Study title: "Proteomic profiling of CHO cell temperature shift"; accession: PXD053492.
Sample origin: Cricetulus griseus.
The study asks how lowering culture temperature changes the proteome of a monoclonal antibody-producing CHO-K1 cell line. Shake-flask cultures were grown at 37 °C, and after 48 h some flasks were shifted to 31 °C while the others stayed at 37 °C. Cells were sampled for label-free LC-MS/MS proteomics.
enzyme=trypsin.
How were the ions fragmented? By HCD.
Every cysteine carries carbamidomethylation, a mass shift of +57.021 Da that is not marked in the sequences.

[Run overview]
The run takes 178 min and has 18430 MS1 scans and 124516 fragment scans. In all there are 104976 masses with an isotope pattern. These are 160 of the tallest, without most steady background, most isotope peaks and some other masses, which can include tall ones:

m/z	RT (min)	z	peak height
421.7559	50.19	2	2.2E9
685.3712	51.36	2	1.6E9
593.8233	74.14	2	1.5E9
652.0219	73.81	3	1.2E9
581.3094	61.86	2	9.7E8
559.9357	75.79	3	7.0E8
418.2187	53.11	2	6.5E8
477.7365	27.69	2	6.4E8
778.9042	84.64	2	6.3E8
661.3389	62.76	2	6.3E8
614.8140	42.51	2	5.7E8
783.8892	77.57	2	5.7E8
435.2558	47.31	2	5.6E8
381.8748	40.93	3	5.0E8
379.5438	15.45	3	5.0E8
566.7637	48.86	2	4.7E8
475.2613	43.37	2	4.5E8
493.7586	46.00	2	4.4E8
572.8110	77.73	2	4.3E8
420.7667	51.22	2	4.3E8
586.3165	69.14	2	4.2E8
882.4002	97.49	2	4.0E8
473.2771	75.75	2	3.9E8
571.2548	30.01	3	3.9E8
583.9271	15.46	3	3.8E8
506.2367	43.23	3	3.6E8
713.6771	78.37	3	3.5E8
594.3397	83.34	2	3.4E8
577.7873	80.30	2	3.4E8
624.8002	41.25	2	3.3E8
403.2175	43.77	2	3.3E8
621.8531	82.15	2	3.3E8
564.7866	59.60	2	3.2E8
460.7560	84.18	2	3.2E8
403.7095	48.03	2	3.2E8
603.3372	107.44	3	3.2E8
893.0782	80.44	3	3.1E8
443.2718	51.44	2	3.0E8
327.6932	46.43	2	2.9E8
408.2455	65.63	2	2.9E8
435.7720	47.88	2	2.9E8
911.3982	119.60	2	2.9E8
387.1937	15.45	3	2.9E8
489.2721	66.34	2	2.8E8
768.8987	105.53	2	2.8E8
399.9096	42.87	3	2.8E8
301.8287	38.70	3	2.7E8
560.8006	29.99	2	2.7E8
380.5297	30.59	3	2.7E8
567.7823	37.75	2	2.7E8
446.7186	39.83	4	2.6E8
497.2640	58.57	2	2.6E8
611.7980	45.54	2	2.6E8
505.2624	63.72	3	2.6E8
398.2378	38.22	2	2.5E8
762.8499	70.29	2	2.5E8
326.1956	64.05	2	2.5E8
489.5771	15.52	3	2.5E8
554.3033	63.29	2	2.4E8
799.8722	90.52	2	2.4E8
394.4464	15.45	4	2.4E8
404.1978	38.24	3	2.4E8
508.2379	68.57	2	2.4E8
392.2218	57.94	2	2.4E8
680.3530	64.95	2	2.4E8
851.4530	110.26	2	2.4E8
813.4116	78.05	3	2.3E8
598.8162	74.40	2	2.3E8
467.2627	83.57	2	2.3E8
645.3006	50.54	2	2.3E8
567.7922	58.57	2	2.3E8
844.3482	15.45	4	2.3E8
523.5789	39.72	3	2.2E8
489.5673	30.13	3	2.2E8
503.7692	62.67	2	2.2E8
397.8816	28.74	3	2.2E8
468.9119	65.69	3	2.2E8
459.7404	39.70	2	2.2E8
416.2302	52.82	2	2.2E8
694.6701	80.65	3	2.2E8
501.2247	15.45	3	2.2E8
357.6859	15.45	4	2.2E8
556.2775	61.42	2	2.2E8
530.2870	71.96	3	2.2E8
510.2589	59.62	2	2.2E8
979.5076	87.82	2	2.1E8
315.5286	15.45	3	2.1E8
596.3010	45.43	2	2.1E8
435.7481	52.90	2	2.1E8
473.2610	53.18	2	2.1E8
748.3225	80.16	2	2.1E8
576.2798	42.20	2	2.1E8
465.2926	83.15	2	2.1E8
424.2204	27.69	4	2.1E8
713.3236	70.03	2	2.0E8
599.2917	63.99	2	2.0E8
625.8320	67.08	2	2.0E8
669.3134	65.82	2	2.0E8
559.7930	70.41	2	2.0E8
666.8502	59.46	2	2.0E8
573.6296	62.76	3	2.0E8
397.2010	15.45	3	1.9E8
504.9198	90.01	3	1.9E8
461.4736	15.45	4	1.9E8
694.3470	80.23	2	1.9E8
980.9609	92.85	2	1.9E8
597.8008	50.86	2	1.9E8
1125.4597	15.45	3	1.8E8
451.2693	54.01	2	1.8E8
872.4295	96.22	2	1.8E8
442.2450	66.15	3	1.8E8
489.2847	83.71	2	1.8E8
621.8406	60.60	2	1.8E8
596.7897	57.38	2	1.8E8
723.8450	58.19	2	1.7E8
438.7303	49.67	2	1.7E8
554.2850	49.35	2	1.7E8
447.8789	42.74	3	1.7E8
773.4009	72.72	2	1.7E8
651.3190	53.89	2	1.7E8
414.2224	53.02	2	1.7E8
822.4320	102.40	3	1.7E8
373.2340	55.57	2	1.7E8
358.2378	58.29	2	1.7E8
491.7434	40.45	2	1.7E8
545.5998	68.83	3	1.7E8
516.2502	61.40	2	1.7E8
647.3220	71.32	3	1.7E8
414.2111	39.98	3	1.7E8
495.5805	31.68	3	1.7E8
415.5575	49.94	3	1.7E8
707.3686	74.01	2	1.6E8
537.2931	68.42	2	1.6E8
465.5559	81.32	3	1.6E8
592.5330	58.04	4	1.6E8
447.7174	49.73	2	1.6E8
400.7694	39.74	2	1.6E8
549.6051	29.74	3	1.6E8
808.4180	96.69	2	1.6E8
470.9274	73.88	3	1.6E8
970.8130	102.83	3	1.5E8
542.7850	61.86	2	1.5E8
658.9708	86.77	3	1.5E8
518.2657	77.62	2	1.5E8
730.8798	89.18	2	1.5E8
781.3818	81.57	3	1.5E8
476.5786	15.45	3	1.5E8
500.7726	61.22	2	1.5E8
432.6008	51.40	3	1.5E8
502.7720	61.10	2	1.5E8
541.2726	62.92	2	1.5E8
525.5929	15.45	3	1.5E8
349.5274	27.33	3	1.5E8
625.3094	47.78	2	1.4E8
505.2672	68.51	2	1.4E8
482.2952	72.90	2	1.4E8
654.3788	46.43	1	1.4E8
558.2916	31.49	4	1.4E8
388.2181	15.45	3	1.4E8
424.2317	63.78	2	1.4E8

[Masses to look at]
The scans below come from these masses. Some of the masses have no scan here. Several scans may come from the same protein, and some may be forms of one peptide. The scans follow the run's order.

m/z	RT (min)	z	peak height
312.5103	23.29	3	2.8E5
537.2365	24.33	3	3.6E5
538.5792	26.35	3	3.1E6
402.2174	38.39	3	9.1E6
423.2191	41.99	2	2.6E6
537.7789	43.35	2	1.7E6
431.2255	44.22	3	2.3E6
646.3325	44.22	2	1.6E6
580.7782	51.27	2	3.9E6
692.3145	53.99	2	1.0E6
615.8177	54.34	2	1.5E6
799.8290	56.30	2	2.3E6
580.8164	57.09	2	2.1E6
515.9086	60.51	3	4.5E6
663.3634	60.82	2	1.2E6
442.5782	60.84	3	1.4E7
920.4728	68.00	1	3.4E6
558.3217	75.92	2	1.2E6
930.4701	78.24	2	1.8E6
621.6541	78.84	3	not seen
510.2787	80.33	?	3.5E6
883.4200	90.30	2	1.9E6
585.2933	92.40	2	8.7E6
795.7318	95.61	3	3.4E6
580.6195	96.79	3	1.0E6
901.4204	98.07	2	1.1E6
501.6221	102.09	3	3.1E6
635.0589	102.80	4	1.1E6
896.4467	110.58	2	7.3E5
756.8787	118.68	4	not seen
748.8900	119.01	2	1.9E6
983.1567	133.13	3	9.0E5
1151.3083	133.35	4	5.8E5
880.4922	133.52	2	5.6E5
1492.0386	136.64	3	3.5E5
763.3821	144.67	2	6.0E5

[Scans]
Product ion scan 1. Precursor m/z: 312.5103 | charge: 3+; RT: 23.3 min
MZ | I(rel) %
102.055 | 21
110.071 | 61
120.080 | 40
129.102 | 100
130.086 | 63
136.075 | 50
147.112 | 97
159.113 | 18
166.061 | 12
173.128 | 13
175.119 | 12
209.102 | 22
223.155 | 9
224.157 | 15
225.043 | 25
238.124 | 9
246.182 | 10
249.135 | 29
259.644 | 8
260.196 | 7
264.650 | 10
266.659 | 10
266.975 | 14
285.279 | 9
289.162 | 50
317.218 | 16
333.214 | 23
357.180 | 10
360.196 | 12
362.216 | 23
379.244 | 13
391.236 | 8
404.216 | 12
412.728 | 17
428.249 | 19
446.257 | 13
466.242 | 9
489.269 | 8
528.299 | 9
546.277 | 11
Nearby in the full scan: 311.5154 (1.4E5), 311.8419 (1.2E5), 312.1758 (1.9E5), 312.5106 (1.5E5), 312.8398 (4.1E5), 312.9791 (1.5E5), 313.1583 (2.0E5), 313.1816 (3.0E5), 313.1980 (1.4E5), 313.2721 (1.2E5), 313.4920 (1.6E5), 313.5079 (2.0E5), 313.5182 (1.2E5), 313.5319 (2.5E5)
Hits:
1) KFVDEGIK (confidence 0.99)
From: DNA polymerase (Polb, G3HHH7)
Peak identities:
147.112,y1
260.196,y2
317.218,y3
159.113,y3^2
446.257,y4
404.216,y7^2
129.102,y1-18
130.086,y1-17
428.249,y4-18
102.055,Imm-E
120.080,Imm-F

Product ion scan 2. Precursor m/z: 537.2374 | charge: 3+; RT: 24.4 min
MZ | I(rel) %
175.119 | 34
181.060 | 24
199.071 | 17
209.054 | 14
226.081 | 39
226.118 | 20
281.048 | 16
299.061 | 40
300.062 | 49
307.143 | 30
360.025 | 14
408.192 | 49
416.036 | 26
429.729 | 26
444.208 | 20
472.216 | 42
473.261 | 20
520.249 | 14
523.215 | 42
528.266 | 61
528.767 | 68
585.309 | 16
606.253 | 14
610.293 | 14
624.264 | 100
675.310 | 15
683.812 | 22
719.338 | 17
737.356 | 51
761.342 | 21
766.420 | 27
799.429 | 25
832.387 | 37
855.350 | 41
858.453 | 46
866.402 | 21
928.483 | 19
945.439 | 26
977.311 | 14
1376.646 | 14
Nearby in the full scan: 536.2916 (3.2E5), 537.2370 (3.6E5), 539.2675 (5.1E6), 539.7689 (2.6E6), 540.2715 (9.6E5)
Hits:
1) ENEENKELTDTCK (confidence 0.99)
From: SWI/SNF complex subunit SMARCC1 isoform X2 (Smarcc1, A0A8C2LFA2)
Peak identities:
307.143,y2
408.192,y3
523.215,y4
624.264,y5
737.356,y6
866.402,y7
683.812,y11^2
606.253,y5-18
719.338,y6-18
610.293,y10-18^2
675.310,y11-17^2
226.081,b2-18
855.350,b7-18

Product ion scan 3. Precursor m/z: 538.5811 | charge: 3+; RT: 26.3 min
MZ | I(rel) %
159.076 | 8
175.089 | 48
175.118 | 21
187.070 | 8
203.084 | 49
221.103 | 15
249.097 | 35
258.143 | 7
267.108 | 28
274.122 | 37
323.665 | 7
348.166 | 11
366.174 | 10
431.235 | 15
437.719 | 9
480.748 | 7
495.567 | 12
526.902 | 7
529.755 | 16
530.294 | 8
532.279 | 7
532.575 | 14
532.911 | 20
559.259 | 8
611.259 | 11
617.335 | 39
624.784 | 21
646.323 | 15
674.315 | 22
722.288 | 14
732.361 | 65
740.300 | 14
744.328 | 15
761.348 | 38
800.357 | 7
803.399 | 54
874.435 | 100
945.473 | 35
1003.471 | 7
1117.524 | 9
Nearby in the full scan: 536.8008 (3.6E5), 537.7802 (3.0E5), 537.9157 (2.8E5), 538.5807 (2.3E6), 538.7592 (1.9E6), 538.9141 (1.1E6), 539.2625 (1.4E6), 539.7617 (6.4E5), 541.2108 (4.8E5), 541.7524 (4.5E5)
Hits:
1) EHVMNEIDNNKDR (confidence 0.99)
From: Nucleobindin-2-like protein (H671_3g8966, A0A061IH04)
Peak identities:
175.118,y1
532.279,y4
646.323,y5
323.665,y5^2
761.348,y6
874.435,y7
437.719,y7^2
1003.471,y8
1117.524,y9
559.259,y9^2
624.784,y10^2
674.315,y11^2
495.567,y12^3
267.108,b2
366.174,b3
611.259,b5
740.300,b6
744.328,y6-17
249.097,b2-18
348.166,b3-18
722.288,b6-18
532.575,precursor-18^3
532.911,precursor-17^3
Apparently also in the isolation window: MAAADSVQQR [z=2] - b2 203.084, b3 274.122, y3 431.235, y5 617.335, y6 732.361, y7 803.399, y9 945.473

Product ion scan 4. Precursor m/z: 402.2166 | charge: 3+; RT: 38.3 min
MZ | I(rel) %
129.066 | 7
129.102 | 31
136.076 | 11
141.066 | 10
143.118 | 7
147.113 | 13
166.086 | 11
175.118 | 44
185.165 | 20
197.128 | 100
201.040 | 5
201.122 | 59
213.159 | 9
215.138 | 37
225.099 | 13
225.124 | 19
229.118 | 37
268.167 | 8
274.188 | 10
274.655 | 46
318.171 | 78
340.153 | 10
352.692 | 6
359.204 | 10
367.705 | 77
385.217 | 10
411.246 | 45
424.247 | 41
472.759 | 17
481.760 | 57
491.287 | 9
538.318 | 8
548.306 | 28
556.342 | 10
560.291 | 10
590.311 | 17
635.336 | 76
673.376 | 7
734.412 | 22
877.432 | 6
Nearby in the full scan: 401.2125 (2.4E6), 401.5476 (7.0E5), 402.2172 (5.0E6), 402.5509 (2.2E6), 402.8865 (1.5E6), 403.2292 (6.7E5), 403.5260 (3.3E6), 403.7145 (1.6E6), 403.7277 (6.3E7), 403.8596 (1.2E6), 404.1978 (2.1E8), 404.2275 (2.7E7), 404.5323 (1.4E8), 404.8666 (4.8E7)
Hits:
1) ELDLVSHHVR (confidence 0.99)
From: Nucleobindin-2-like protein (H671_3g8966, A0A061IH04)
Peak identities:
175.118,y1
274.188,y2
411.246,y3
548.306,y4
274.655,y4^2
635.336,y5
318.171,y5^2
367.705,y6^2
424.247,y7^2
481.760,y8^2
359.204,y9^3
472.759,y8-18^2
225.124,b2-18
340.153,b3-18
215.138,a2
185.165,internal LV-28
201.122,internal LD-28
213.159,internal LV
225.099,internal SH
229.118,internal LD

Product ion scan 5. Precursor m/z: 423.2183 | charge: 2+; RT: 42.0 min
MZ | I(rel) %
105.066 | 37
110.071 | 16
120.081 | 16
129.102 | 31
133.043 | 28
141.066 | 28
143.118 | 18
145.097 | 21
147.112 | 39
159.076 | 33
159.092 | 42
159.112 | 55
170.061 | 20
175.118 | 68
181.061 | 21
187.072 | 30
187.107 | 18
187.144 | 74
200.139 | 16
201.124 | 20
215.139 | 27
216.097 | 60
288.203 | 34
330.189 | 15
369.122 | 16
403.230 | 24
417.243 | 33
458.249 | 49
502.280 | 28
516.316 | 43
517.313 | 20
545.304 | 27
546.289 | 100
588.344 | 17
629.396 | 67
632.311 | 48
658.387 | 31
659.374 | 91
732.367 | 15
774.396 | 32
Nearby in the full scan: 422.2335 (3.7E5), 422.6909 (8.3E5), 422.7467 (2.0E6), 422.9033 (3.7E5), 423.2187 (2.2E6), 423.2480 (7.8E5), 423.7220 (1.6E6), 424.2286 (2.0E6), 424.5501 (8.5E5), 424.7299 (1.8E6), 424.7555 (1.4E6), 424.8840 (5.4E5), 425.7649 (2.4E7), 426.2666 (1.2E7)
Hits:
1) ADIEEIR (confidence 0.99)
From: Nucleobindin-2-like protein (H671_3g8966, A0A061IH04)
Peak identities:
175.118,y1
288.203,y2
417.243,y3
546.289,y4
659.374,y5
330.189,y5^2
774.396,y6
187.072,b2
159.076,a2

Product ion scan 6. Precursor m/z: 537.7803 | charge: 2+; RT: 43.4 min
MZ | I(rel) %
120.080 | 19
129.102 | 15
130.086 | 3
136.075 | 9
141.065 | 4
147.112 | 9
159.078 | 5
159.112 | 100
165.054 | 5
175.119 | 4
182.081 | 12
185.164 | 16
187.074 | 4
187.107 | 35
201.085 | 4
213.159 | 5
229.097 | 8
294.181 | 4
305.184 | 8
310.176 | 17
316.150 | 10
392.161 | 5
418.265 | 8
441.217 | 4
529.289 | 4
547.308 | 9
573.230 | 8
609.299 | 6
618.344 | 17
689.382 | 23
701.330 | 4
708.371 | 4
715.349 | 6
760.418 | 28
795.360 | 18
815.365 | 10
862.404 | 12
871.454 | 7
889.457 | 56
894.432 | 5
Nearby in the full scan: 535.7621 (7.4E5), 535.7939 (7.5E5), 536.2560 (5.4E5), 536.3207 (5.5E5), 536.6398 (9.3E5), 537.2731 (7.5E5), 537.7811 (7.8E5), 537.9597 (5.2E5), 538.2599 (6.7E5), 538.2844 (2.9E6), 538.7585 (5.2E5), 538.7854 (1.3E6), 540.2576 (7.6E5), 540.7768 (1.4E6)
Hits:
1) LVSQEAWNK (confidence 0.90)
From: Ubiquitin carboxyl-terminal hydrolase 48 (Usp48, A0A8C2MRB8)
Peak identities:
147.112,y1
862.404,y7
213.159,b2
129.102,y1-18
130.086,y1-17
185.164,a2

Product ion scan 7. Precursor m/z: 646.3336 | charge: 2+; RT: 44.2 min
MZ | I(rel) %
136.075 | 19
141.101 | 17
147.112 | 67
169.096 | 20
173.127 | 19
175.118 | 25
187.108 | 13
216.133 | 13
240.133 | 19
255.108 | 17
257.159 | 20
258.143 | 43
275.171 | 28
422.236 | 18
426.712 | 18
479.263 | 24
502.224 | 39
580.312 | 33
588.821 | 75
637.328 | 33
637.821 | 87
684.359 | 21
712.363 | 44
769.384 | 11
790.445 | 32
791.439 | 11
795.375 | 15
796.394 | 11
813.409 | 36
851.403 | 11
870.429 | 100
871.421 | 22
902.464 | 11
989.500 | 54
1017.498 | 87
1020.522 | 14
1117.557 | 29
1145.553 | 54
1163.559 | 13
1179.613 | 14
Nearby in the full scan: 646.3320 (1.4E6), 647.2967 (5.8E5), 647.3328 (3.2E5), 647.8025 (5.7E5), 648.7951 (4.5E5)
Hits:
1) DRTEPITGFQK (confidence 0.99)
From: Dihydrolipoamide acetyltransferase component of pyruvate dehydrogenase complex (LOC100759869, A0A9J7F613)
Peak identities:
147.112,y1
275.171,y2
422.236,y3
479.263,y4
580.312,y5
790.445,y7
588.821,y10^2
502.224,b4
712.363,b6
813.409,b7
870.429,b8
1017.498,b9
1145.553,b10
257.159,y2-18
258.143,y2-17
902.464,y8-17
255.108,b2-17
426.712,b8-18^2
989.500,a9
1117.557,a10
637.328,precursor-18^2
637.821,precursor-17^2

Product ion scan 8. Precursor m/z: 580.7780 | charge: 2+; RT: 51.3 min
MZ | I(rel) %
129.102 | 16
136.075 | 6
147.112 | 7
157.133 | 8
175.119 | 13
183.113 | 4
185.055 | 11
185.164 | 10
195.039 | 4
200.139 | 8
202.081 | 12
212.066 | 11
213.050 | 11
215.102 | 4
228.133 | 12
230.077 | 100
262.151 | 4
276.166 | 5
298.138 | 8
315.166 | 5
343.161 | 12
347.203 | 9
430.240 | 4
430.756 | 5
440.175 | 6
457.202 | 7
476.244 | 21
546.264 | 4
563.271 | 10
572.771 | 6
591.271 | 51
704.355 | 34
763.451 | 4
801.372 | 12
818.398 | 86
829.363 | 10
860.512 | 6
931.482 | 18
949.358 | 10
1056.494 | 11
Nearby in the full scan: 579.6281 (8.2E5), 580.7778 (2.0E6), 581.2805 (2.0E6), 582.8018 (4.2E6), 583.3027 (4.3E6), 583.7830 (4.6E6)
Hits:
1) DNINIDEATR (confidence 0.99)
From: Ras-related protein Rab (Rab32, G3I7B3)
Peak identities:
175.119,y1
276.166,y2
347.203,y3
476.244,y4
591.271,y5
704.355,y6
818.398,y7
931.482,y8
230.077,b2
343.161,b3
457.202,b4
801.372,y7-17
212.066,b2-18
213.050,b2-17
440.175,b4-17
202.081,a2
315.166,a3
200.139,internal NI-28
228.133,internal NI

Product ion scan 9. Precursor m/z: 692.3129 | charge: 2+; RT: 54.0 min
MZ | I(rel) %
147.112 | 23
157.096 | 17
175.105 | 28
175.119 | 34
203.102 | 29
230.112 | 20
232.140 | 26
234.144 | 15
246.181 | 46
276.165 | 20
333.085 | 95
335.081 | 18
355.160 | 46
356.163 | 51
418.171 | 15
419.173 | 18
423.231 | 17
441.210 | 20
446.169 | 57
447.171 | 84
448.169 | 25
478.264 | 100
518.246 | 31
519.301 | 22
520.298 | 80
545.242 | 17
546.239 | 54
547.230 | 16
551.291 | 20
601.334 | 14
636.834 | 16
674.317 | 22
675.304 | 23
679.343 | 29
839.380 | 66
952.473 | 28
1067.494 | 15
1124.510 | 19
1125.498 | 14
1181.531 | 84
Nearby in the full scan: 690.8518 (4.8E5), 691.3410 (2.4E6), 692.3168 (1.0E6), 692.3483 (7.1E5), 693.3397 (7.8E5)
Hits:
1) TTGGDICQQFTR (confidence 0.90)
From: WW domain-binding protein 4 (H671_1g3622, A0A061IJV5)
Peak identities:
175.119,y1
276.165,y2
423.231,y3
551.291,y4
679.343,y5
839.380,y6
952.473,y7
1067.494,y8
1124.510,y9
1181.531,y10
203.102,b2
175.105,a2
446.169,internal GDIC

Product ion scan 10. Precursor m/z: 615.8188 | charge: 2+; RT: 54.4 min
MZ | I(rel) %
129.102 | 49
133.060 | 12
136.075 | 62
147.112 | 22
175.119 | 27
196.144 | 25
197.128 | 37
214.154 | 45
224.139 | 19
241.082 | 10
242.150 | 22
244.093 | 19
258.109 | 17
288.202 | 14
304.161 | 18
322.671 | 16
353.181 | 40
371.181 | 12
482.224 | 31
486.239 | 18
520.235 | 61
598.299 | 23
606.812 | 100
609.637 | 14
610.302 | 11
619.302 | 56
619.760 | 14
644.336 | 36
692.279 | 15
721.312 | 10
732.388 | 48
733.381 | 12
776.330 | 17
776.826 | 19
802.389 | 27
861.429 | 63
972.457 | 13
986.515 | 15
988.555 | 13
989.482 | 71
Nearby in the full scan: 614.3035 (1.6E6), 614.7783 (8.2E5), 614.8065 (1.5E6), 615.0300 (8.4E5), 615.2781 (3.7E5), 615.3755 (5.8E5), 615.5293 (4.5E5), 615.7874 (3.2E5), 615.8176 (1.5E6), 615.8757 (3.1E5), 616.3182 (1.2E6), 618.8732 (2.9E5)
Hits:
1) QLQELVSEER (confidence 0.99)
From: WW domain-binding protein 4 (H671_1g3622, A0A061IJV5)
Peak identities:
175.119,y1
304.161,y2
520.235,y4
619.302,y5
732.388,y6
861.429,y7
989.482,y8
242.150,b2
972.457,y8-17
486.239,y8-18^2
224.139,b2-18
353.181,b3-17
482.224,b4-17
214.154,a2
606.812,precursor-18^2
258.109,internal QE

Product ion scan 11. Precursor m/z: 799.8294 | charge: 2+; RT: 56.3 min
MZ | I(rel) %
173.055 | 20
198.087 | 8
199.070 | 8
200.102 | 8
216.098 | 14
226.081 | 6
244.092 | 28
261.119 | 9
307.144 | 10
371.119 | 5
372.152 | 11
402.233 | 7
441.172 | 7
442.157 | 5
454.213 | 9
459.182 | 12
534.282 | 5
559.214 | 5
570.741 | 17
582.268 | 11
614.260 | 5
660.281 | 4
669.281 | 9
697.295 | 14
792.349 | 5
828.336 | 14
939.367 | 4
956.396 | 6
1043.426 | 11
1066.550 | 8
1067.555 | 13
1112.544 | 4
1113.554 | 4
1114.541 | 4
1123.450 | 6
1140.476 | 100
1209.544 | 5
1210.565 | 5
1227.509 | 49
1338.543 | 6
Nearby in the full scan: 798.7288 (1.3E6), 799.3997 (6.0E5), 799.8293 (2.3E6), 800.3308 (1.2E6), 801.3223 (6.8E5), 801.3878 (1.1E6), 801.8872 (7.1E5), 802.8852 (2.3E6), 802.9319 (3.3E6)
Hits:
1) DGAQSPSQMDQFCK (confidence 0.99)
From: Ras-related protein Rab (Rab32, G3I7B3)
Peak identities:
307.144,y2
454.213,y3
582.268,y4
697.295,y5
828.336,y6
956.396,y7
1043.426,y8
1140.476,y9
570.741,y9^2
1227.509,y10
614.260,y10^2
173.055,b2
244.092,b3
372.152,b4
459.182,b5
939.367,y7-17
1123.450,y9-17
1338.543,y11-17
669.281,y11-18^2
226.081,b3-18
441.172,b5-18
442.157,b5-17
216.098,a3
200.102,internal AQ
559.214,internal PSQMD

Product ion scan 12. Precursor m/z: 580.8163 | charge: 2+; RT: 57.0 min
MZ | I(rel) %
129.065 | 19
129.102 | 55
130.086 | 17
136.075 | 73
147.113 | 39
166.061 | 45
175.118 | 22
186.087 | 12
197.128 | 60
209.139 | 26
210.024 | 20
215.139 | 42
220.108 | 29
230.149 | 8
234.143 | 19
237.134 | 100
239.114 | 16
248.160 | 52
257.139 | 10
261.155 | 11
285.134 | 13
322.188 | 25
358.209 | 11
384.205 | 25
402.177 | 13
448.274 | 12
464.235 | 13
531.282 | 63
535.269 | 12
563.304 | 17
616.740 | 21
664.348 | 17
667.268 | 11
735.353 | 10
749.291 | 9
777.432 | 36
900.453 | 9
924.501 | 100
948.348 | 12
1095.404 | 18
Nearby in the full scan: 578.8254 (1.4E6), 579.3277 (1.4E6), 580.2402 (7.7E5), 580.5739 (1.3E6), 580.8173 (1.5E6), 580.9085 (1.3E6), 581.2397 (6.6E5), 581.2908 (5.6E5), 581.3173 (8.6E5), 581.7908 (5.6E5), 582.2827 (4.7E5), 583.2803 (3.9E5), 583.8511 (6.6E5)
Hits:
1) VHFITDTLSK (confidence 0.99)
From: DNA polymerase (Polb, G3HHH7)
Peak identities:
147.113,y1
234.143,y2
448.274,y4
563.304,y5
664.348,y6
777.432,y7
924.501,y8
531.282,y9^2
237.134,b2
384.205,b3
129.102,y1-18
130.086,y1-17
209.139,a2
197.128,internal IT-18
215.139,internal IT
257.139,internal HF-28
285.134,internal HF

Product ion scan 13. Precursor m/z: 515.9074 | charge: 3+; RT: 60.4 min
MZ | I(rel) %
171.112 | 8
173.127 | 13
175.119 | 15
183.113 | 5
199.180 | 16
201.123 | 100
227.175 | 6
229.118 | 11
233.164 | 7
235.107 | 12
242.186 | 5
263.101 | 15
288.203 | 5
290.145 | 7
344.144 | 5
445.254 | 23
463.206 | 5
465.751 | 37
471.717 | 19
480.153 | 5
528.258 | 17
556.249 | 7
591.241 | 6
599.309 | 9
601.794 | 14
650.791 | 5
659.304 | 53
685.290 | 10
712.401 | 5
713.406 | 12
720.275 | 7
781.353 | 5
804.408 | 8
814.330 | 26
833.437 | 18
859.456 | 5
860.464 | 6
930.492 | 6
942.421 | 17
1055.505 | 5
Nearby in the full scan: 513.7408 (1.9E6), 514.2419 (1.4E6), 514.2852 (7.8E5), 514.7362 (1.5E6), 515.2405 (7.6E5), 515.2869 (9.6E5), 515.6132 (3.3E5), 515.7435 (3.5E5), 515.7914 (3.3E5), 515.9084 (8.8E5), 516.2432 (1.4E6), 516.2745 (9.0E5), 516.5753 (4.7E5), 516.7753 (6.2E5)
Hits:
1) DIDFLKEEEHDR (confidence 0.99)
From: Inosine-5'-monophosphate dehydrogenase 2 (IMPDH2, P12269)
Peak identities:
175.119,y1
290.145,y2
556.249,y4
685.290,y5
814.330,y6
942.421,y7
471.717,y7^2
1055.505,y8
528.258,y8^2
601.794,y9^2
659.304,y10^2
229.118,b2
344.144,b3
463.206,y7-17^2
650.791,y10-17^2
201.123,a2
235.107,internal DF-28
242.186,internal LK
263.101,internal DF

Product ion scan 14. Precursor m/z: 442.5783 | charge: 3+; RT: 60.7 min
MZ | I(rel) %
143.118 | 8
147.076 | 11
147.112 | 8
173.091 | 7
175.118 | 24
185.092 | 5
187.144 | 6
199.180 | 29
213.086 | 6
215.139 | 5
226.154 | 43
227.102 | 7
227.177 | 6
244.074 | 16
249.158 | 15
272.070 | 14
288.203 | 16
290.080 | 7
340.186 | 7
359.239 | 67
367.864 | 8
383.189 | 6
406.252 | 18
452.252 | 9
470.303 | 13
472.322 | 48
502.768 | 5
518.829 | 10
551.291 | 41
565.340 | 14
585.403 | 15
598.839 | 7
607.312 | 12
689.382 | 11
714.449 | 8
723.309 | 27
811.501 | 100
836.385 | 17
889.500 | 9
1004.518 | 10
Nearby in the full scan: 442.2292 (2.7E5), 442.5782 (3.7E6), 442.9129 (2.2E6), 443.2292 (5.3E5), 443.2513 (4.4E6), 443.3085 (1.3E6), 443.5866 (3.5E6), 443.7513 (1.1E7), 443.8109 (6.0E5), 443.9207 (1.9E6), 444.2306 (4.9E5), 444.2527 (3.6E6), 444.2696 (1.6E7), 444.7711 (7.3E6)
Hits:
1) ECPKPELLAIR (confidence 0.99)
From: Ran-specific GTPase-activating protein (H671_4g12087, A0A061I7C8)
Peak identities:
175.118,y1
288.203,y2
359.239,y3
472.322,y4
585.403,y5
714.449,y6
811.501,y7
406.252,y7^2
470.303,y8^2
518.829,y9^2
598.839,y10^2
290.080,b2
272.070,b2-18
723.309,b6-18
836.385,b7-18
226.154,internal PK
227.102,internal PE
340.186,internal PEL
452.252,internal PKPE

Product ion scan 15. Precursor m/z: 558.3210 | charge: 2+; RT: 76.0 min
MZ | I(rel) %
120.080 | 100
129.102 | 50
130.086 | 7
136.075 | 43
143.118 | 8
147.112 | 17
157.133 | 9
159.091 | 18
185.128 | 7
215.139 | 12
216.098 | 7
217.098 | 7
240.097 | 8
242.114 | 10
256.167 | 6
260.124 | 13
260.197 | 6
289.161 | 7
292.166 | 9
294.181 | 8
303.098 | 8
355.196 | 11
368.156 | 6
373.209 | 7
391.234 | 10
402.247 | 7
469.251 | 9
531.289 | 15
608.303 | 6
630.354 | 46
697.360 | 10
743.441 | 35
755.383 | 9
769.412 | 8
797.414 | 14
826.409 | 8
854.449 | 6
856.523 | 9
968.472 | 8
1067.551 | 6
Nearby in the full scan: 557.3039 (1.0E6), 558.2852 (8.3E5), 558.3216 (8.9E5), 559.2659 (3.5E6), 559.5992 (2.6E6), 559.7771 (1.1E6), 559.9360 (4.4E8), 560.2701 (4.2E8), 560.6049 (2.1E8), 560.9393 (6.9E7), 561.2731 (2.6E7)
Hits:
1) TGTLIVELGGR (confidence 0.99)
From: Large ribosomal subunit protein uL16m (Mrpl16, A0A8C2LCG2)
Peak identities:
289.161,y3
402.247,y4
531.289,y5
630.354,y6
743.441,y7
856.523,y8
260.124,b3
373.209,b4
242.114,b3-18
355.196,b4-18

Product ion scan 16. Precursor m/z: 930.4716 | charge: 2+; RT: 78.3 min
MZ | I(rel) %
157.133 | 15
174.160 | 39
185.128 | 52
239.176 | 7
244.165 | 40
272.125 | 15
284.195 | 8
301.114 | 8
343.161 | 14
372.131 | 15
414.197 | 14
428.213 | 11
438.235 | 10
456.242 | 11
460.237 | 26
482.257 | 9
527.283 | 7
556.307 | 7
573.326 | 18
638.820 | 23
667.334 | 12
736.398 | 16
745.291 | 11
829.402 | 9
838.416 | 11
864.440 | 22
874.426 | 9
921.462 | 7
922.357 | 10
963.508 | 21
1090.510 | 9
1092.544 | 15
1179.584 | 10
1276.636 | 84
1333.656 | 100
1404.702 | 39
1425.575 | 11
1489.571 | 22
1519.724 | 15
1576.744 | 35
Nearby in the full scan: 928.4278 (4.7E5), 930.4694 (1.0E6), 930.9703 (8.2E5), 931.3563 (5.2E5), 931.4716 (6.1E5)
Hits:
1) IAVGDAGPSEVQYISEPK (confidence 0.99)
From: Ubiquitin carboxyl-terminal hydrolase 48 (Usp48, A0A8C2MRB8)
Peak identities:
244.165,y2
460.237,y4
573.326,y5
736.398,y6
864.440,y7
963.508,y8
1092.544,y9
1179.584,y10
1276.636,y11
638.820,y11^2
1333.656,y12
667.334,y12^2
1404.702,y13
1519.724,y14
1576.744,y15
838.416,y16^2
185.128,b2
284.195,b3
456.242,b5
527.283,b6
829.402,y16-18^2
438.235,b5-18
157.133,a2
921.462,precursor-18^2
272.125,internal VGD
301.114,internal GDAG
343.161,internal AVGD

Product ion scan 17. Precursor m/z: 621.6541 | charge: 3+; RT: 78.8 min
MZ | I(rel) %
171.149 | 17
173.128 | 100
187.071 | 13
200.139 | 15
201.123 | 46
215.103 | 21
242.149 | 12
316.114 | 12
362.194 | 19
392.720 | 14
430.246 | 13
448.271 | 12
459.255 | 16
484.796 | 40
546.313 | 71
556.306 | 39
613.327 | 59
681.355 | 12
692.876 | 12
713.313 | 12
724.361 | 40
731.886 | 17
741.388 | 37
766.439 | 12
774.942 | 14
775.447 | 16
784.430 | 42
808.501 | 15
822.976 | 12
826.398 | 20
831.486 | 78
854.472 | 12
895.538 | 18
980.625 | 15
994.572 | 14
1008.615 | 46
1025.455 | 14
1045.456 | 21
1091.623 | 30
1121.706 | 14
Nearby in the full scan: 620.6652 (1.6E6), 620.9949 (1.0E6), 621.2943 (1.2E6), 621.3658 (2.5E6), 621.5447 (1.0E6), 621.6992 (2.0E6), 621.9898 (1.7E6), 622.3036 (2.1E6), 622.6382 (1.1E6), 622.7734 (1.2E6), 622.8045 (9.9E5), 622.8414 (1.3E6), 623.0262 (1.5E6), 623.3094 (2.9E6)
Hits:
1) VDAEIEDPPIPEKPWK (confidence 0.90)
From: SWI/SNF complex subunit SMARCC1 isoform X2 (Smarcc1, A0A8C2LFA2)
Peak identities:
430.246,y3
784.430,y6
392.720,y6^2
994.572,y8
1091.623,y9
546.313,y9^2
215.103,b2
316.114,internal DAE

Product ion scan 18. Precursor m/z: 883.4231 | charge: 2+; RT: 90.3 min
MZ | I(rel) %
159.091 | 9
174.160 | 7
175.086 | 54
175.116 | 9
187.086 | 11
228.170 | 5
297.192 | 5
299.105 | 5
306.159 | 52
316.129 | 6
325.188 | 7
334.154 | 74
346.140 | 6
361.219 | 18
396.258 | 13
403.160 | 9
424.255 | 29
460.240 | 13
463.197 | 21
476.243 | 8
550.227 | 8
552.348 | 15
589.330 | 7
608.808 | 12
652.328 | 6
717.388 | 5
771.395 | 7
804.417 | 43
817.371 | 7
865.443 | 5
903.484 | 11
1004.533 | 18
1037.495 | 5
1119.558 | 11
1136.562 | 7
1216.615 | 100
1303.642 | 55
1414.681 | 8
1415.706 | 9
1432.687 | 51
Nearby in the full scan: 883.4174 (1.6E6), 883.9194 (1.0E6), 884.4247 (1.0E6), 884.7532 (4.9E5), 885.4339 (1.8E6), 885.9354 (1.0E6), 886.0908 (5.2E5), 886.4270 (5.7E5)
Hits:
1) FWESPDTVSQLDSVR (confidence 0.99)
From: SWI/SNF complex subunit SMARCC1 isoform X2 (Smarcc1, A0A8C2LFA2)
Peak identities:
175.116,y1
361.219,y3
476.243,y4
589.330,y5
717.388,y6
804.417,y7
903.484,y8
1004.533,y9
1119.558,y10
1216.615,y11
608.808,y11^2
1303.642,y12
652.328,y12^2
1432.687,y13
334.154,b2
463.197,b3
550.227,b4
1414.681,y13-18
306.159,a2
316.129,internal WE
403.160,internal WES
159.091,Imm-W

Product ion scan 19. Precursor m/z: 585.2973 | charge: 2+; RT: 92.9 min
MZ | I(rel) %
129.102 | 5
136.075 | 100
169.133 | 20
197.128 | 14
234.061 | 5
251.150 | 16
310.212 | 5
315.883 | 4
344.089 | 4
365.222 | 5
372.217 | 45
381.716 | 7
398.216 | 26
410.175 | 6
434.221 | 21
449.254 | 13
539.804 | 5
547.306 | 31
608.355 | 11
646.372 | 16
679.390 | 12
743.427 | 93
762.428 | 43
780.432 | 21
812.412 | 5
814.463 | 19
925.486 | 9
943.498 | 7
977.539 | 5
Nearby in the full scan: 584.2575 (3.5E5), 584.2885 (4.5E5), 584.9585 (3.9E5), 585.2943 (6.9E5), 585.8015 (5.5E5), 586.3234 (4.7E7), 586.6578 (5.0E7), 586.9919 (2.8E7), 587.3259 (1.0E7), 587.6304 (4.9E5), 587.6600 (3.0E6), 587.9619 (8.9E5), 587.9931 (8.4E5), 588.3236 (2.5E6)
Hits: none found

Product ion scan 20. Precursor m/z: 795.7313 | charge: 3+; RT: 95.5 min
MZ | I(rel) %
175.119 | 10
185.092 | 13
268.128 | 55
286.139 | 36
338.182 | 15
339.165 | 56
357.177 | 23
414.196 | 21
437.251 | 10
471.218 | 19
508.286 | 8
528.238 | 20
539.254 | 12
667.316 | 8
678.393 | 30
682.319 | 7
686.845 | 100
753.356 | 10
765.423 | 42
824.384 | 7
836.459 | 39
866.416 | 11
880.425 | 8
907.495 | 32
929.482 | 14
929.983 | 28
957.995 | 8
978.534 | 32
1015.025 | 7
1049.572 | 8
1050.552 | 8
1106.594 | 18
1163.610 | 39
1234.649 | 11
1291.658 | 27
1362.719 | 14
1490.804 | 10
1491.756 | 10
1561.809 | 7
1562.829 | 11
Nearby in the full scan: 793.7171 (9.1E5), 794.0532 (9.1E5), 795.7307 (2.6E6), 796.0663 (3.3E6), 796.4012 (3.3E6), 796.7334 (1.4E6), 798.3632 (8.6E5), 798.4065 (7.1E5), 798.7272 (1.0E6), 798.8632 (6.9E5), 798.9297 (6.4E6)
Hits:
1) (+42.01)-AATAGGGPGAAAGAAGAGGAAAASGLAVYR (confidence 0.99)
From: SWI/SNF complex subunit SMARCC1 isoform X2 (Smarcc1, A0A8C2LFA2)
Peak identities:
175.119,y1
338.182,y2
437.251,y3
508.286,y4
678.393,y6
765.423,y7
836.459,y8
907.495,y9
978.534,y10
1049.572,y11
1106.594,y12
1163.610,y13
1234.649,y14
1291.658,y15
1362.719,y16
1561.809,y19
929.482,y23^2
957.995,y24^2
1015.025,y26^2
185.092,b2
286.139,b3
357.177,b4
414.196,b5
471.218,b6
528.238,b7
682.319,b9
753.356,b10
824.384,b11
268.128,b3-18
339.165,b4-18
929.983,y23^2 isotope

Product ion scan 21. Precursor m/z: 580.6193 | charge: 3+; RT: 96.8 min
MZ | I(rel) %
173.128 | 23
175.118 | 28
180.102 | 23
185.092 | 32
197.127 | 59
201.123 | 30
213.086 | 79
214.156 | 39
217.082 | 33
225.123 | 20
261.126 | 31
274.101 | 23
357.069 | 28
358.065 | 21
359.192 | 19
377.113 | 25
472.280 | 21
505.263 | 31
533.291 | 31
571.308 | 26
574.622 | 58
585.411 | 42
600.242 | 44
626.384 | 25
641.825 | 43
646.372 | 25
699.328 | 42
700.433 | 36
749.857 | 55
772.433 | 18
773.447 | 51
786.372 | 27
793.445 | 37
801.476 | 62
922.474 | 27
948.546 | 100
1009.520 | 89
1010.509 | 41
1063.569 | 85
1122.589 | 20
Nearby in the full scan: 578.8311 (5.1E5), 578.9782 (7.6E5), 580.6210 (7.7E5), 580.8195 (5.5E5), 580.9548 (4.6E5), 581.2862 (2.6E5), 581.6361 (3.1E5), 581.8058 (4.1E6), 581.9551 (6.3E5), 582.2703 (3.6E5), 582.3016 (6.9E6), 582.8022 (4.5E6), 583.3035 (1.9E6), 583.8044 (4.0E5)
Hits:
1) QLTDCISEFLKEEK (confidence 0.99)
From: Ubiquitin carboxyl-terminal hydrolase 48 (Usp48, A0A8C2MRB8)
Peak identities:
533.291,y4
646.372,y5
793.445,y6
922.474,y7
1009.520,y8
505.263,y8^2
1122.589,y9
641.825,y10^2
699.328,y11^2
749.857,y12^2
225.123,b2-17
600.242,b5-18
214.156,a2
574.622,precursor-18^3
377.113,internal TDC

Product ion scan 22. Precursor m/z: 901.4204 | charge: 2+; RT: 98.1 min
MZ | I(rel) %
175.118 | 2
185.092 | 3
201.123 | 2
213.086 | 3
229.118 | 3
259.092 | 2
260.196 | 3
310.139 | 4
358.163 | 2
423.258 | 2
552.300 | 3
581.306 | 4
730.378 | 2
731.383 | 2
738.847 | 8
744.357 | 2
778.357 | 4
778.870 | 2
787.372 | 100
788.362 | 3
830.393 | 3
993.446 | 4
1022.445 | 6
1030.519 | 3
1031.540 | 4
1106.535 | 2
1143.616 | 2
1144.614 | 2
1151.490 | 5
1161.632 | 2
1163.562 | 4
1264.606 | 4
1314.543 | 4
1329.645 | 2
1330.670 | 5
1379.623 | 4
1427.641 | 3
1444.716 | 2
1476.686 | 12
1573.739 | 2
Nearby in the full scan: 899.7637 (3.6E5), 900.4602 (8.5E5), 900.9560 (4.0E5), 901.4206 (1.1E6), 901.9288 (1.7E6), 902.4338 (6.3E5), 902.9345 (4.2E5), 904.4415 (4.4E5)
Hits:
1) IDPPDTGLYYDEYLK (confidence 0.90)
From: Nucleobindin-2-like protein (H671_3g8966, A0A061IH04)
Peak identities:
260.196,y2
423.258,y3
552.300,y4
830.393,y6
993.446,y7
1106.535,y8
1163.562,y9
1264.606,y10
1476.686,y12
738.847,y12^2
1573.739,y13
787.372,y13^2
229.118,b2
201.123,a2
185.092,internal DP-28
213.086,internal DP
310.139,internal DPP
Apparently also in the isolation window: EEVLGELSNVEQAAGVR [z=2] - y1 175.118, b2 259.092, b3 358.163, y7 730.378, y10 1030.519, y11 1143.616

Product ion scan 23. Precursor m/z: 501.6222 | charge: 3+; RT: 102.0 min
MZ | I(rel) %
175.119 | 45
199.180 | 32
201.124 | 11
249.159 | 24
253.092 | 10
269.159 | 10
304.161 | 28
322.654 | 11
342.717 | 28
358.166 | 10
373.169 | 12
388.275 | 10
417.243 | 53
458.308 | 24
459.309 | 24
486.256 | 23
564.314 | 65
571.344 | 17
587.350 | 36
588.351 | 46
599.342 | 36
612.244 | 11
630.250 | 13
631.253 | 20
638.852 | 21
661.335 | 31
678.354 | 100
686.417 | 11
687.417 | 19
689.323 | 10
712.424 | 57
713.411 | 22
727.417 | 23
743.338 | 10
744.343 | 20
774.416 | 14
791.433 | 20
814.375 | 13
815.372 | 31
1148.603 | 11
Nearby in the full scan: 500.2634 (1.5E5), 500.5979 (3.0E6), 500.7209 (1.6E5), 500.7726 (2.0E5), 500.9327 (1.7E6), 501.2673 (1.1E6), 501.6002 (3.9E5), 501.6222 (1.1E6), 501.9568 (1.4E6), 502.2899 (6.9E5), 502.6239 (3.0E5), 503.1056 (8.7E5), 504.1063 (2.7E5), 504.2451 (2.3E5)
Hits:
1) ILKEDILNFLER (confidence 0.99)
From: Dihydrolipoamide acetyltransferase component of pyruvate dehydrogenase complex (LOC100759869, A0A9J7F613)
Peak identities:
175.119,y1
304.161,y2
417.243,y3
564.314,y4
678.354,y5
791.433,y6
1148.603,y9
638.852,y10^2
599.342,b5
712.424,b6
661.335,y5-17
774.416,y6-17
199.180,a2
571.344,a5
373.169,internal KED
486.256,internal LKED
Apparently also in the isolation window: DHFTELAVEAVLR [z=3] - b2 253.092, y4 458.308, y5 587.350, b5 630.250, y6 686.417, b6 743.338, b7 814.375

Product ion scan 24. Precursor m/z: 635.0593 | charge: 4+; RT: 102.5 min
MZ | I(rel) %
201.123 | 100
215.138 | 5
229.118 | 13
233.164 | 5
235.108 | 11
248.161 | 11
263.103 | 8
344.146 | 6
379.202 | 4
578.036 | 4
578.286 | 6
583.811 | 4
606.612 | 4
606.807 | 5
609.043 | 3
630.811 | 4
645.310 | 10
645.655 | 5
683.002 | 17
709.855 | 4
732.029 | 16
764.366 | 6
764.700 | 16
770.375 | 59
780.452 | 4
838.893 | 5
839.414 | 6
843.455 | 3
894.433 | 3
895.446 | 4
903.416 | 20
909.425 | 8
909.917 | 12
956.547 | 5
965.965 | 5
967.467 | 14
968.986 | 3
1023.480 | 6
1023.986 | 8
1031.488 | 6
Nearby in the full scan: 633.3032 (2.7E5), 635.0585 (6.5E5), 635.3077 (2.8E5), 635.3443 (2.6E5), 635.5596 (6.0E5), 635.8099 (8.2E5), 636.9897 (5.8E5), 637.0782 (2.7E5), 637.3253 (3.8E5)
Relative to scan 13, this peptide measures about 991.51 Da heavier. The peaks in common include scan 13's b2 and b3. Shifted by that mass, divided by the ion's charge: scan 13's y7^2 to 967.467 (y15^2 here).
Hits:
1) DIDFLKEEEHDRFLEEIMTK (confidence 0.99)
From: Inosine-5'-monophosphate dehydrogenase 2 (IMPDH2, P12269)
Peak identities:
248.161,y2
379.202,y3
583.811,y9^2
709.855,y11^2
838.893,y13^2
903.416,y14^2
967.467,y15^2
645.310,y15^3
683.002,y16^3
732.029,y17^3
770.375,y18^3
578.036,y18^4
229.118,b2
344.146,b3
764.366,b12^2
894.433,b14^2
1023.480,b16^2
201.123,a2
630.811,precursor-17^4
235.108,internal DF-28
263.103,internal DF
578.286,y18^4 isotope
1023.986,b16^2 isotope

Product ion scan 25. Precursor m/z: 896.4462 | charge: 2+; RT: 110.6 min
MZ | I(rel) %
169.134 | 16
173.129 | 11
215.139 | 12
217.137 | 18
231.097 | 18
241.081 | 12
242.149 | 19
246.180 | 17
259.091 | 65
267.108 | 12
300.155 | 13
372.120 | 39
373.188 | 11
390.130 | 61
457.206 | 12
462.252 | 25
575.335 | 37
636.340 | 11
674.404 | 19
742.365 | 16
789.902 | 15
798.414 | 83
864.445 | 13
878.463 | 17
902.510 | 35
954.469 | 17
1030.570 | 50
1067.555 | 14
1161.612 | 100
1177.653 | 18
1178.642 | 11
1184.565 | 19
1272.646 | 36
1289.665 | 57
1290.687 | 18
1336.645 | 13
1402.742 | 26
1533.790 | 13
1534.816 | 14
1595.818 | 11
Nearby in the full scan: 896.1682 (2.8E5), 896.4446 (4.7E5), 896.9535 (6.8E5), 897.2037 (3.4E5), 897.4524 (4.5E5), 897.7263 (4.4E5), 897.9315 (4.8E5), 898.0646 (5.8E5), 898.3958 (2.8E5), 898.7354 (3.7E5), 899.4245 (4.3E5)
Hits:
1) EEMLQMQDIVLSEVK (confidence 0.99)
From: DNA polymerase (Polb, G3HHH7)
Peak identities:
246.180,y2
462.252,y4
575.335,y5
674.404,y6
902.510,y8
1030.570,y9
1161.612,y10
1289.665,y11
1402.742,y12
1533.790,y13
259.091,b2
390.130,b3
1272.646,y11-17
241.081,b2-18
372.120,b3-18
231.097,a2
242.149,internal LQ
373.188,internal MLQ

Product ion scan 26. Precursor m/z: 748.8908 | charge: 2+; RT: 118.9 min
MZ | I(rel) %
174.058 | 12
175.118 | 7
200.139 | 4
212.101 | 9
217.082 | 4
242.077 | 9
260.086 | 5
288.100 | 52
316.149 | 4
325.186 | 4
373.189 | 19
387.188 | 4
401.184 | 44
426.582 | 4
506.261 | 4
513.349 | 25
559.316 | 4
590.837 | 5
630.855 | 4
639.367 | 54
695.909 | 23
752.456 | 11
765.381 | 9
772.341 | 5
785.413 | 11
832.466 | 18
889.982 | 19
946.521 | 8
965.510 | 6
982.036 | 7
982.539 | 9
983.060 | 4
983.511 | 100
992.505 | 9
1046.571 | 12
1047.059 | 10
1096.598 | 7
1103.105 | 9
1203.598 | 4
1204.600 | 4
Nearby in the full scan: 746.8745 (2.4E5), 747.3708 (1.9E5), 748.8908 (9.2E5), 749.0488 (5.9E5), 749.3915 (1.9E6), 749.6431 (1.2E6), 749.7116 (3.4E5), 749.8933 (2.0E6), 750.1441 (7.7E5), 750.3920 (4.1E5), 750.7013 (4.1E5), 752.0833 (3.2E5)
Hits:
1) (+42.01)-MNLLPTPESPVTR (confidence 0.99)
From: 26S proteasome regulatory subunit 6A (Psmc3, A0A8C2LJR6)
Peak identities:
175.118,y1
559.316,y5
785.413,y7
983.511,y9
1096.598,y10
174.058,b1
288.100,b2
401.184,b3
965.510,y9-18
1203.598,b11-18
1204.600,b11-17
373.189,a3
217.082,internal ES

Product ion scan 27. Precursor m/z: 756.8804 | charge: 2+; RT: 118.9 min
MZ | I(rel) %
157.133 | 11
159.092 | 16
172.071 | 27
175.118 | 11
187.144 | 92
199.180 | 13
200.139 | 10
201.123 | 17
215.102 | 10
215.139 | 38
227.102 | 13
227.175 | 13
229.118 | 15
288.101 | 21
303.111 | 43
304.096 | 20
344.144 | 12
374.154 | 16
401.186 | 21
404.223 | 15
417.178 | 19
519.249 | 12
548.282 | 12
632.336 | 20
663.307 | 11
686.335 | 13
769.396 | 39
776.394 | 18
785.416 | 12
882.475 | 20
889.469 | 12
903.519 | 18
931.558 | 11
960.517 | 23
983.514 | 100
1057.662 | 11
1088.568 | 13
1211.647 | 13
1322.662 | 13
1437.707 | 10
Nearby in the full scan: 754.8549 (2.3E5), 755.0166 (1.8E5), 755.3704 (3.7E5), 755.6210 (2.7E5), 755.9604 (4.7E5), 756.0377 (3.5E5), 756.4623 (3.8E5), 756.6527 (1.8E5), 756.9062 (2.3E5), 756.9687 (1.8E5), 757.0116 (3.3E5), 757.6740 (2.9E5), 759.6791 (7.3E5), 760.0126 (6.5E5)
Relative to scan 26, this peptide measures about 15.98 Da heavier. Recurring here: that scan's y1, y7 and y9.
Hits:
1) (+42.01)-M(+15.99)NLLPTPESPVTR (confidence 0.90)
From: 26S proteasome regulatory subunit 6A (Psmc3, A0A8C2LJR6)
Peak identities:
175.118,y1
785.416,y7
983.514,y9
304.096,b2
417.178,b3
Apparently also in the isolation window: NGMVEDWDSFQAILDHTYK [z=3] - b2 172.071, b3 303.111, y4 548.282, y5 663.307, y6 776.394, y8 960.517, y9 1088.568, y12 1437.707

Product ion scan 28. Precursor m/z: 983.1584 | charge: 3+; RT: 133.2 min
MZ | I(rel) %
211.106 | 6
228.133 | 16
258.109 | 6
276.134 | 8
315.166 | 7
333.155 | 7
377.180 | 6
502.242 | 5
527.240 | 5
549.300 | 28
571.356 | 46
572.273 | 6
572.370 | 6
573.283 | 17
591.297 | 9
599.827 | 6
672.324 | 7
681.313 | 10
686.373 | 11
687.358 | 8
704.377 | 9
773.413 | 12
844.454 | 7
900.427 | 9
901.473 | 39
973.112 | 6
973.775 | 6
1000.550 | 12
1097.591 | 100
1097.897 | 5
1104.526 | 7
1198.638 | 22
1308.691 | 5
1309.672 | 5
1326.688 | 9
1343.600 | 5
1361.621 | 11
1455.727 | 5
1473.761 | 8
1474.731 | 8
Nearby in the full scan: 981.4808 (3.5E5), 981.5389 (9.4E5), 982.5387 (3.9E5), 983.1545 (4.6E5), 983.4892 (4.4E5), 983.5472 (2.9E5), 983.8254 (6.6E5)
Hits:
1) VQSLEDLDGFQELFQTPVGASDPVTVR (confidence 0.99)
From: Proliferation marker protein Ki-67 isoform X4 (Mki67, A0A9J7JL39)
Peak identities:
571.356,y5
686.373,y6
773.413,y7
844.454,y8
901.473,y9
1000.550,y10
1097.591,y11
549.300,y11^2
1198.638,y12
599.827,y12^2
1326.688,y13
1473.761,y14
228.133,b2
315.166,b3
672.324,b6
900.427,b8
1104.526,b10
1361.621,b12
1474.731,b13
1308.691,y13-18
1309.672,y13-17
211.106,b2-17
1343.600,b12-18
258.109,internal QE
276.134,internal FQ
333.155,internal GFQ
377.180,internal FQT

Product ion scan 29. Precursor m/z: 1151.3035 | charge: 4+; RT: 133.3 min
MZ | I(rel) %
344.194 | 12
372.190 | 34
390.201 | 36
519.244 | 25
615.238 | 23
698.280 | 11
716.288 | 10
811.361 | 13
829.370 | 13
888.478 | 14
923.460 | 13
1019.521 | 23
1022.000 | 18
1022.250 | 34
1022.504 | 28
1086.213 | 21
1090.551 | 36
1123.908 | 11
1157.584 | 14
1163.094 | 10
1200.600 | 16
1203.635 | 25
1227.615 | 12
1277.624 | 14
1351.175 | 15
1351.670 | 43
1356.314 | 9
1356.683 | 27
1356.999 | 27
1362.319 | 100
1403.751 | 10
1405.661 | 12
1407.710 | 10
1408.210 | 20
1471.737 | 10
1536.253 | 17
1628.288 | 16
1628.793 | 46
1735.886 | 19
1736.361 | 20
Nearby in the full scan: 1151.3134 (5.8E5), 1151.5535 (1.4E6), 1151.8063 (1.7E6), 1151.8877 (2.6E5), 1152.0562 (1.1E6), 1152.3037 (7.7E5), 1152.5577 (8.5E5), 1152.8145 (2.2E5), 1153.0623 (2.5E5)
Hits:
1) EFLEPDSWETLGQQQLFTEEELKEYESIIAMQENELKK (confidence 0.90)
From: Nucleobindin-2-like protein (H671_3g8966, A0A061IH04)
Peak identities:
888.478,y7
1019.521,y8
1090.551,y9
1203.635,y10
1403.751,y12
1277.624,y21^2
1351.175,y22^2
1407.710,y23^2
1471.737,y24^2
1628.288,y27^2
390.201,b3
519.244,b4
372.190,b3-18
615.238,internal PDSWE
716.288,internal PDSWET
1351.670,y22^2 isotope
1408.210,y23^2 isotope
1628.793,y27^2 isotope

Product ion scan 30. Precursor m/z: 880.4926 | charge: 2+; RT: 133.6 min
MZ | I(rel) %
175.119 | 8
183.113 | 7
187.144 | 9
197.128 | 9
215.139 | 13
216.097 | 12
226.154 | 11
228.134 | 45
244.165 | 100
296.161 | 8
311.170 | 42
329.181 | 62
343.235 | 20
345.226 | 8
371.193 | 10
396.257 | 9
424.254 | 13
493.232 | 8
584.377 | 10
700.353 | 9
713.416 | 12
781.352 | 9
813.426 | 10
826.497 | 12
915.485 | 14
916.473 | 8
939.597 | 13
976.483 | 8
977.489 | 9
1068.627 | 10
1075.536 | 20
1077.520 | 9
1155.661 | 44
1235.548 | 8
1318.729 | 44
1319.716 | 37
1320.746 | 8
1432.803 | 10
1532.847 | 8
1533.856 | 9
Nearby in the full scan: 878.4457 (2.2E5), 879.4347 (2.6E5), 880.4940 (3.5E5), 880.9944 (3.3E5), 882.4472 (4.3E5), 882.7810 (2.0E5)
Hits:
1) INTLYSELLEQLVPK (confidence 0.99)
From: WW domain-binding protein 4 (H671_1g3622, A0A061IJV5)
Peak identities:
244.165,y2
343.235,y3
584.377,y5
713.416,y6
826.497,y7
939.597,y8
1068.627,y9
1155.661,y10
1318.729,y11
1532.847,y13
228.134,b2
329.181,b3
226.154,y2-18
311.170,b3-18
424.254,b4-18
916.473,b8-18
187.144,internal TL-28
197.128,internal VP
215.139,internal TL
216.097,internal NT
371.193,internal LEQ
493.232,internal LYSE
1533.856,y13 isotope

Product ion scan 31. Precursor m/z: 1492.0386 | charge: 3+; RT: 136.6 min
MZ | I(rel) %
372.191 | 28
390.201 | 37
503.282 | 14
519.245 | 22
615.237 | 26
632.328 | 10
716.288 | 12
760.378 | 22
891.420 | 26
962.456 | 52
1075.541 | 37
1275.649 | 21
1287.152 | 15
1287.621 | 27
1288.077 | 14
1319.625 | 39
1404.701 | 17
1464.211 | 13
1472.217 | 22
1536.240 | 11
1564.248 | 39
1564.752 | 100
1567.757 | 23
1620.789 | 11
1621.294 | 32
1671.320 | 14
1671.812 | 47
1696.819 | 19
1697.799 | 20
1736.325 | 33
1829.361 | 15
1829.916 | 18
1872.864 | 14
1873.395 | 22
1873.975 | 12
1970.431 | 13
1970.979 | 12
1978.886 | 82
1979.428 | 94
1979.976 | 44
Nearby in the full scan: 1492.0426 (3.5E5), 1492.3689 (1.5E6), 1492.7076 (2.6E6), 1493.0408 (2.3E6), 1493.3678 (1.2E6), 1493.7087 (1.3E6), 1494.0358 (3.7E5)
Relative to scan 29, the neutral mass is about 128.09 Da lighter. The peaks in common include scan 29's b3 and b4. Shifted by that mass: scan 29's y7 to 760.378 (y6 here), y8 to 891.420 (y7 here), y9 to 962.456 (y8 here), y10 to 1075.541 (y9 here), y12 to 1275.649 (y11 here).
Hits:
1) EFLEPDSWETLGQQQLFTEEELKEYESIIAMQENELK (confidence 0.90)
From: Nucleobindin-2-like protein (H671_3g8966, A0A061IH04)
Peak identities:
503.282,y4
632.328,y5
760.378,y6
891.420,y7
962.456,y8
1075.541,y9
1275.649,y11
1404.701,y12
1567.757,y13
1696.819,y14
1564.248,y26^2
1620.789,y27^2
1671.320,y28^2
390.201,b3
519.245,b4
372.191,b3-18
615.237,internal PDSWE
716.288,internal PDSWET
1564.752,y26^2 isotope
1621.294,y27^2 isotope
1671.812,y28^2 isotope

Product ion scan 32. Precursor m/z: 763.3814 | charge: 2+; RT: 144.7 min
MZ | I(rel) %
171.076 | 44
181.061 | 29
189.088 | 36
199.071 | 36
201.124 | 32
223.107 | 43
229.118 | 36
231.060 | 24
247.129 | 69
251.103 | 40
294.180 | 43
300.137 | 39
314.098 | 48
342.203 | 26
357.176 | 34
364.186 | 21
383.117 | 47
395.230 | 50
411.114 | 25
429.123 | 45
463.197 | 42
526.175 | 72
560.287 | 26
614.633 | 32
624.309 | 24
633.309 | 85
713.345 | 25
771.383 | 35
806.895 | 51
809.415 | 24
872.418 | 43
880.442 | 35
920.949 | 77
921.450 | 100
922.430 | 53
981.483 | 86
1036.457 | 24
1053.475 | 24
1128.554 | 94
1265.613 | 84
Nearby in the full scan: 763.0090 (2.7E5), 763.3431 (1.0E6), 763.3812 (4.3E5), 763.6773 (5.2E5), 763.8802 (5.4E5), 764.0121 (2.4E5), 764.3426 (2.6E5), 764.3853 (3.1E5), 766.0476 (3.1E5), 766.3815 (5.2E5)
Hits:
1) SYLENPAFMLLDL (confidence 0.90)
From: Dihydrolipoamide acetyltransferase component of pyruvate dehydrogenase complex (LOC100759869, A0A9J7F613)
Peak identities:
247.129,y2
251.103,b2
364.186,b3
922.430,b8
1053.475,b9
229.118,y2-18
342.203,y3-18
223.107,a2

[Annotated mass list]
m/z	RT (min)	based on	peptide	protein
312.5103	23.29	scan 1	KFVDEGIK	Polb
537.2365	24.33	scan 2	ENEENKELTDTCK	Smarcc1
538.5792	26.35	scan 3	EHVMNEIDNNKDR	Nucleobindin-2-like protein (A0A061IH04)
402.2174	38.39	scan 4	ELDLVSHHVR	Nucleobindin-2-like protein (A0A061IH04)
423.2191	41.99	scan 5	ADIEEIR	Nucleobindin-2-like protein (A0A061IH04)
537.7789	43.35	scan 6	LVSQEAWNK	Usp48
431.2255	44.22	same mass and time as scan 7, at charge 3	DRTEPITGFQK	Dihydrolipoamide acetyltransferase component of pyruvate dehydrogenase complex (A0A9J7F613)
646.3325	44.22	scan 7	DRTEPITGFQK	Dihydrolipoamide acetyltransferase component of pyruvate dehydrogenase complex (A0A9J7F613)
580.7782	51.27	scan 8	DNINIDEATR	Rab32
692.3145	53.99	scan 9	TTGGDICQQFTR	WW domain-binding protein 4 (A0A061IJV5)
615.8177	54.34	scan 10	QLQELVSEER	WW domain-binding protein 4 (A0A061IJV5)
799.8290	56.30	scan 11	DGAQSPSQMDQFCK	Rab32
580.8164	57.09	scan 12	VHFITDTLSK	Polb
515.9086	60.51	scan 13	DIDFLKEEEHDR	IMPDH2
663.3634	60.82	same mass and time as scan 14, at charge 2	ECPKPELLAIR	Ran-specific GTPase-activating protein (A0A061I7C8)
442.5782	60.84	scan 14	ECPKPELLAIR	Ran-specific GTPase-activating protein (A0A061I7C8)
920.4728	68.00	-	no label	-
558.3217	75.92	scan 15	TGTLIVELGGR	Mrpl16
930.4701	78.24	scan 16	IAVGDAGPSEVQYISEPK	Usp48
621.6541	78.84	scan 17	VDAEIEDPPIPEKPWK	Smarcc1
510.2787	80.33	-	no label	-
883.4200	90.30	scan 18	FWESPDTVSQLDSVR	Smarcc1
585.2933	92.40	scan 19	no label	-
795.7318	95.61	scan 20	(+42.01)-AATAGGGPGAAAGAAGAGGAAAASGLAVYR	Smarcc1
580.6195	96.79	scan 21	QLTDCISEFLKEEK	Usp48
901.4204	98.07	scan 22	IDPPDTGLYYDEYLK	Nucleobindin-2-like protein (A0A061IH04)
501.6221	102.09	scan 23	ILKEDILNFLER	Dihydrolipoamide acetyltransferase component of pyruvate dehydrogenase complex (A0A9J7F613)
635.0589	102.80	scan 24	DIDFLKEEEHDRFLEEIMTK	IMPDH2
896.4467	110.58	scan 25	EEMLQMQDIVLSEVK	Polb
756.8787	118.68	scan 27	(+42.01)-M(+15.99)NLLPTPESPVTR	Psmc3
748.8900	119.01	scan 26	(+42.01)-MNLLPTPESPVTR	Psmc3
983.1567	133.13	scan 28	VQSLEDLDGFQELFQTPVGASDPVTVR	Mki67
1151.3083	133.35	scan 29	EFLEPDSWETLGQQQLFTEEELKEYESIIAMQENELKK	Nucleobindin-2-like protein (A0A061IH04)
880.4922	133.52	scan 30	INTLYSELLEQLVPK	WW domain-binding protein 4 (A0A061IJV5)
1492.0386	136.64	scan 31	EFLEPDSWETLGQQQLFTEEELKEYESIIAMQENELK	Nucleobindin-2-like protein (A0A061IH04)
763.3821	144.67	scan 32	SYLENPAFMLLDL	Dihydrolipoamide acetyltransferase component of pyruvate dehydrogenase complex (A0A9J7F613)

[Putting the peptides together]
- Scans 1, 12 and 25: 3 peptides of DNA polymerase (Polb, G3HHH7). These scans cover residues 113-120, 153-167 and 221-230 of its 335 residues.
- Scans 2, 17, 18 and 20: 4 peptides of SWI/SNF complex subunit SMARCC1 isoform X2 (Smarcc1, A0A8C2LFA2). These scans cover residues 2-31, 41-55, 248-263 and 833-845 of its 1109 residues.
- Scans 3, 4, 5, 22, 29 and 31: 6 peptides of Nucleobindin-2-like protein (H671_3g8966, A0A061IH04). These scans cover residues 58-72, 91-97, 104-113, 312-324 and 339-376 of its 444 residues.
- Scans 6, 16 and 21: 3 peptides of Ubiquitin carboxyl-terminal hydrolase 48 (Usp48, A0A8C2MRB8). These scans cover residues 276-289, 695-703 and 869-886 of its 1082 residues.
- Scans 7, 23 and 32: 3 peptides of Dihydrolipoamide acetyltransferase component of pyruvate dehydrogenase complex (LOC100759869, A0A9J7F613). These scans cover residues 284-295, 335-345 and 553-565 of its 566 residues.
- Scans 8 and 11: 2 peptides of Ras-related protein Rab (Rab32, G3I7B3). These scans cover residues 148-161 and 175-184 of its 223 residues.
- Scans 9, 10 and 30: 3 peptides of WW domain-binding protein 4 (H671_1g3622, A0A061IJV5). These scans cover residues 540-549, 556-570 and 587-598 of its 838 residues.
- Scans 13 and 24: 2 peptides of Inosine-5'-monophosphate dehydrogenase 2 (IMPDH2, P12269). These scans cover residues 162-181 of its 514 residues.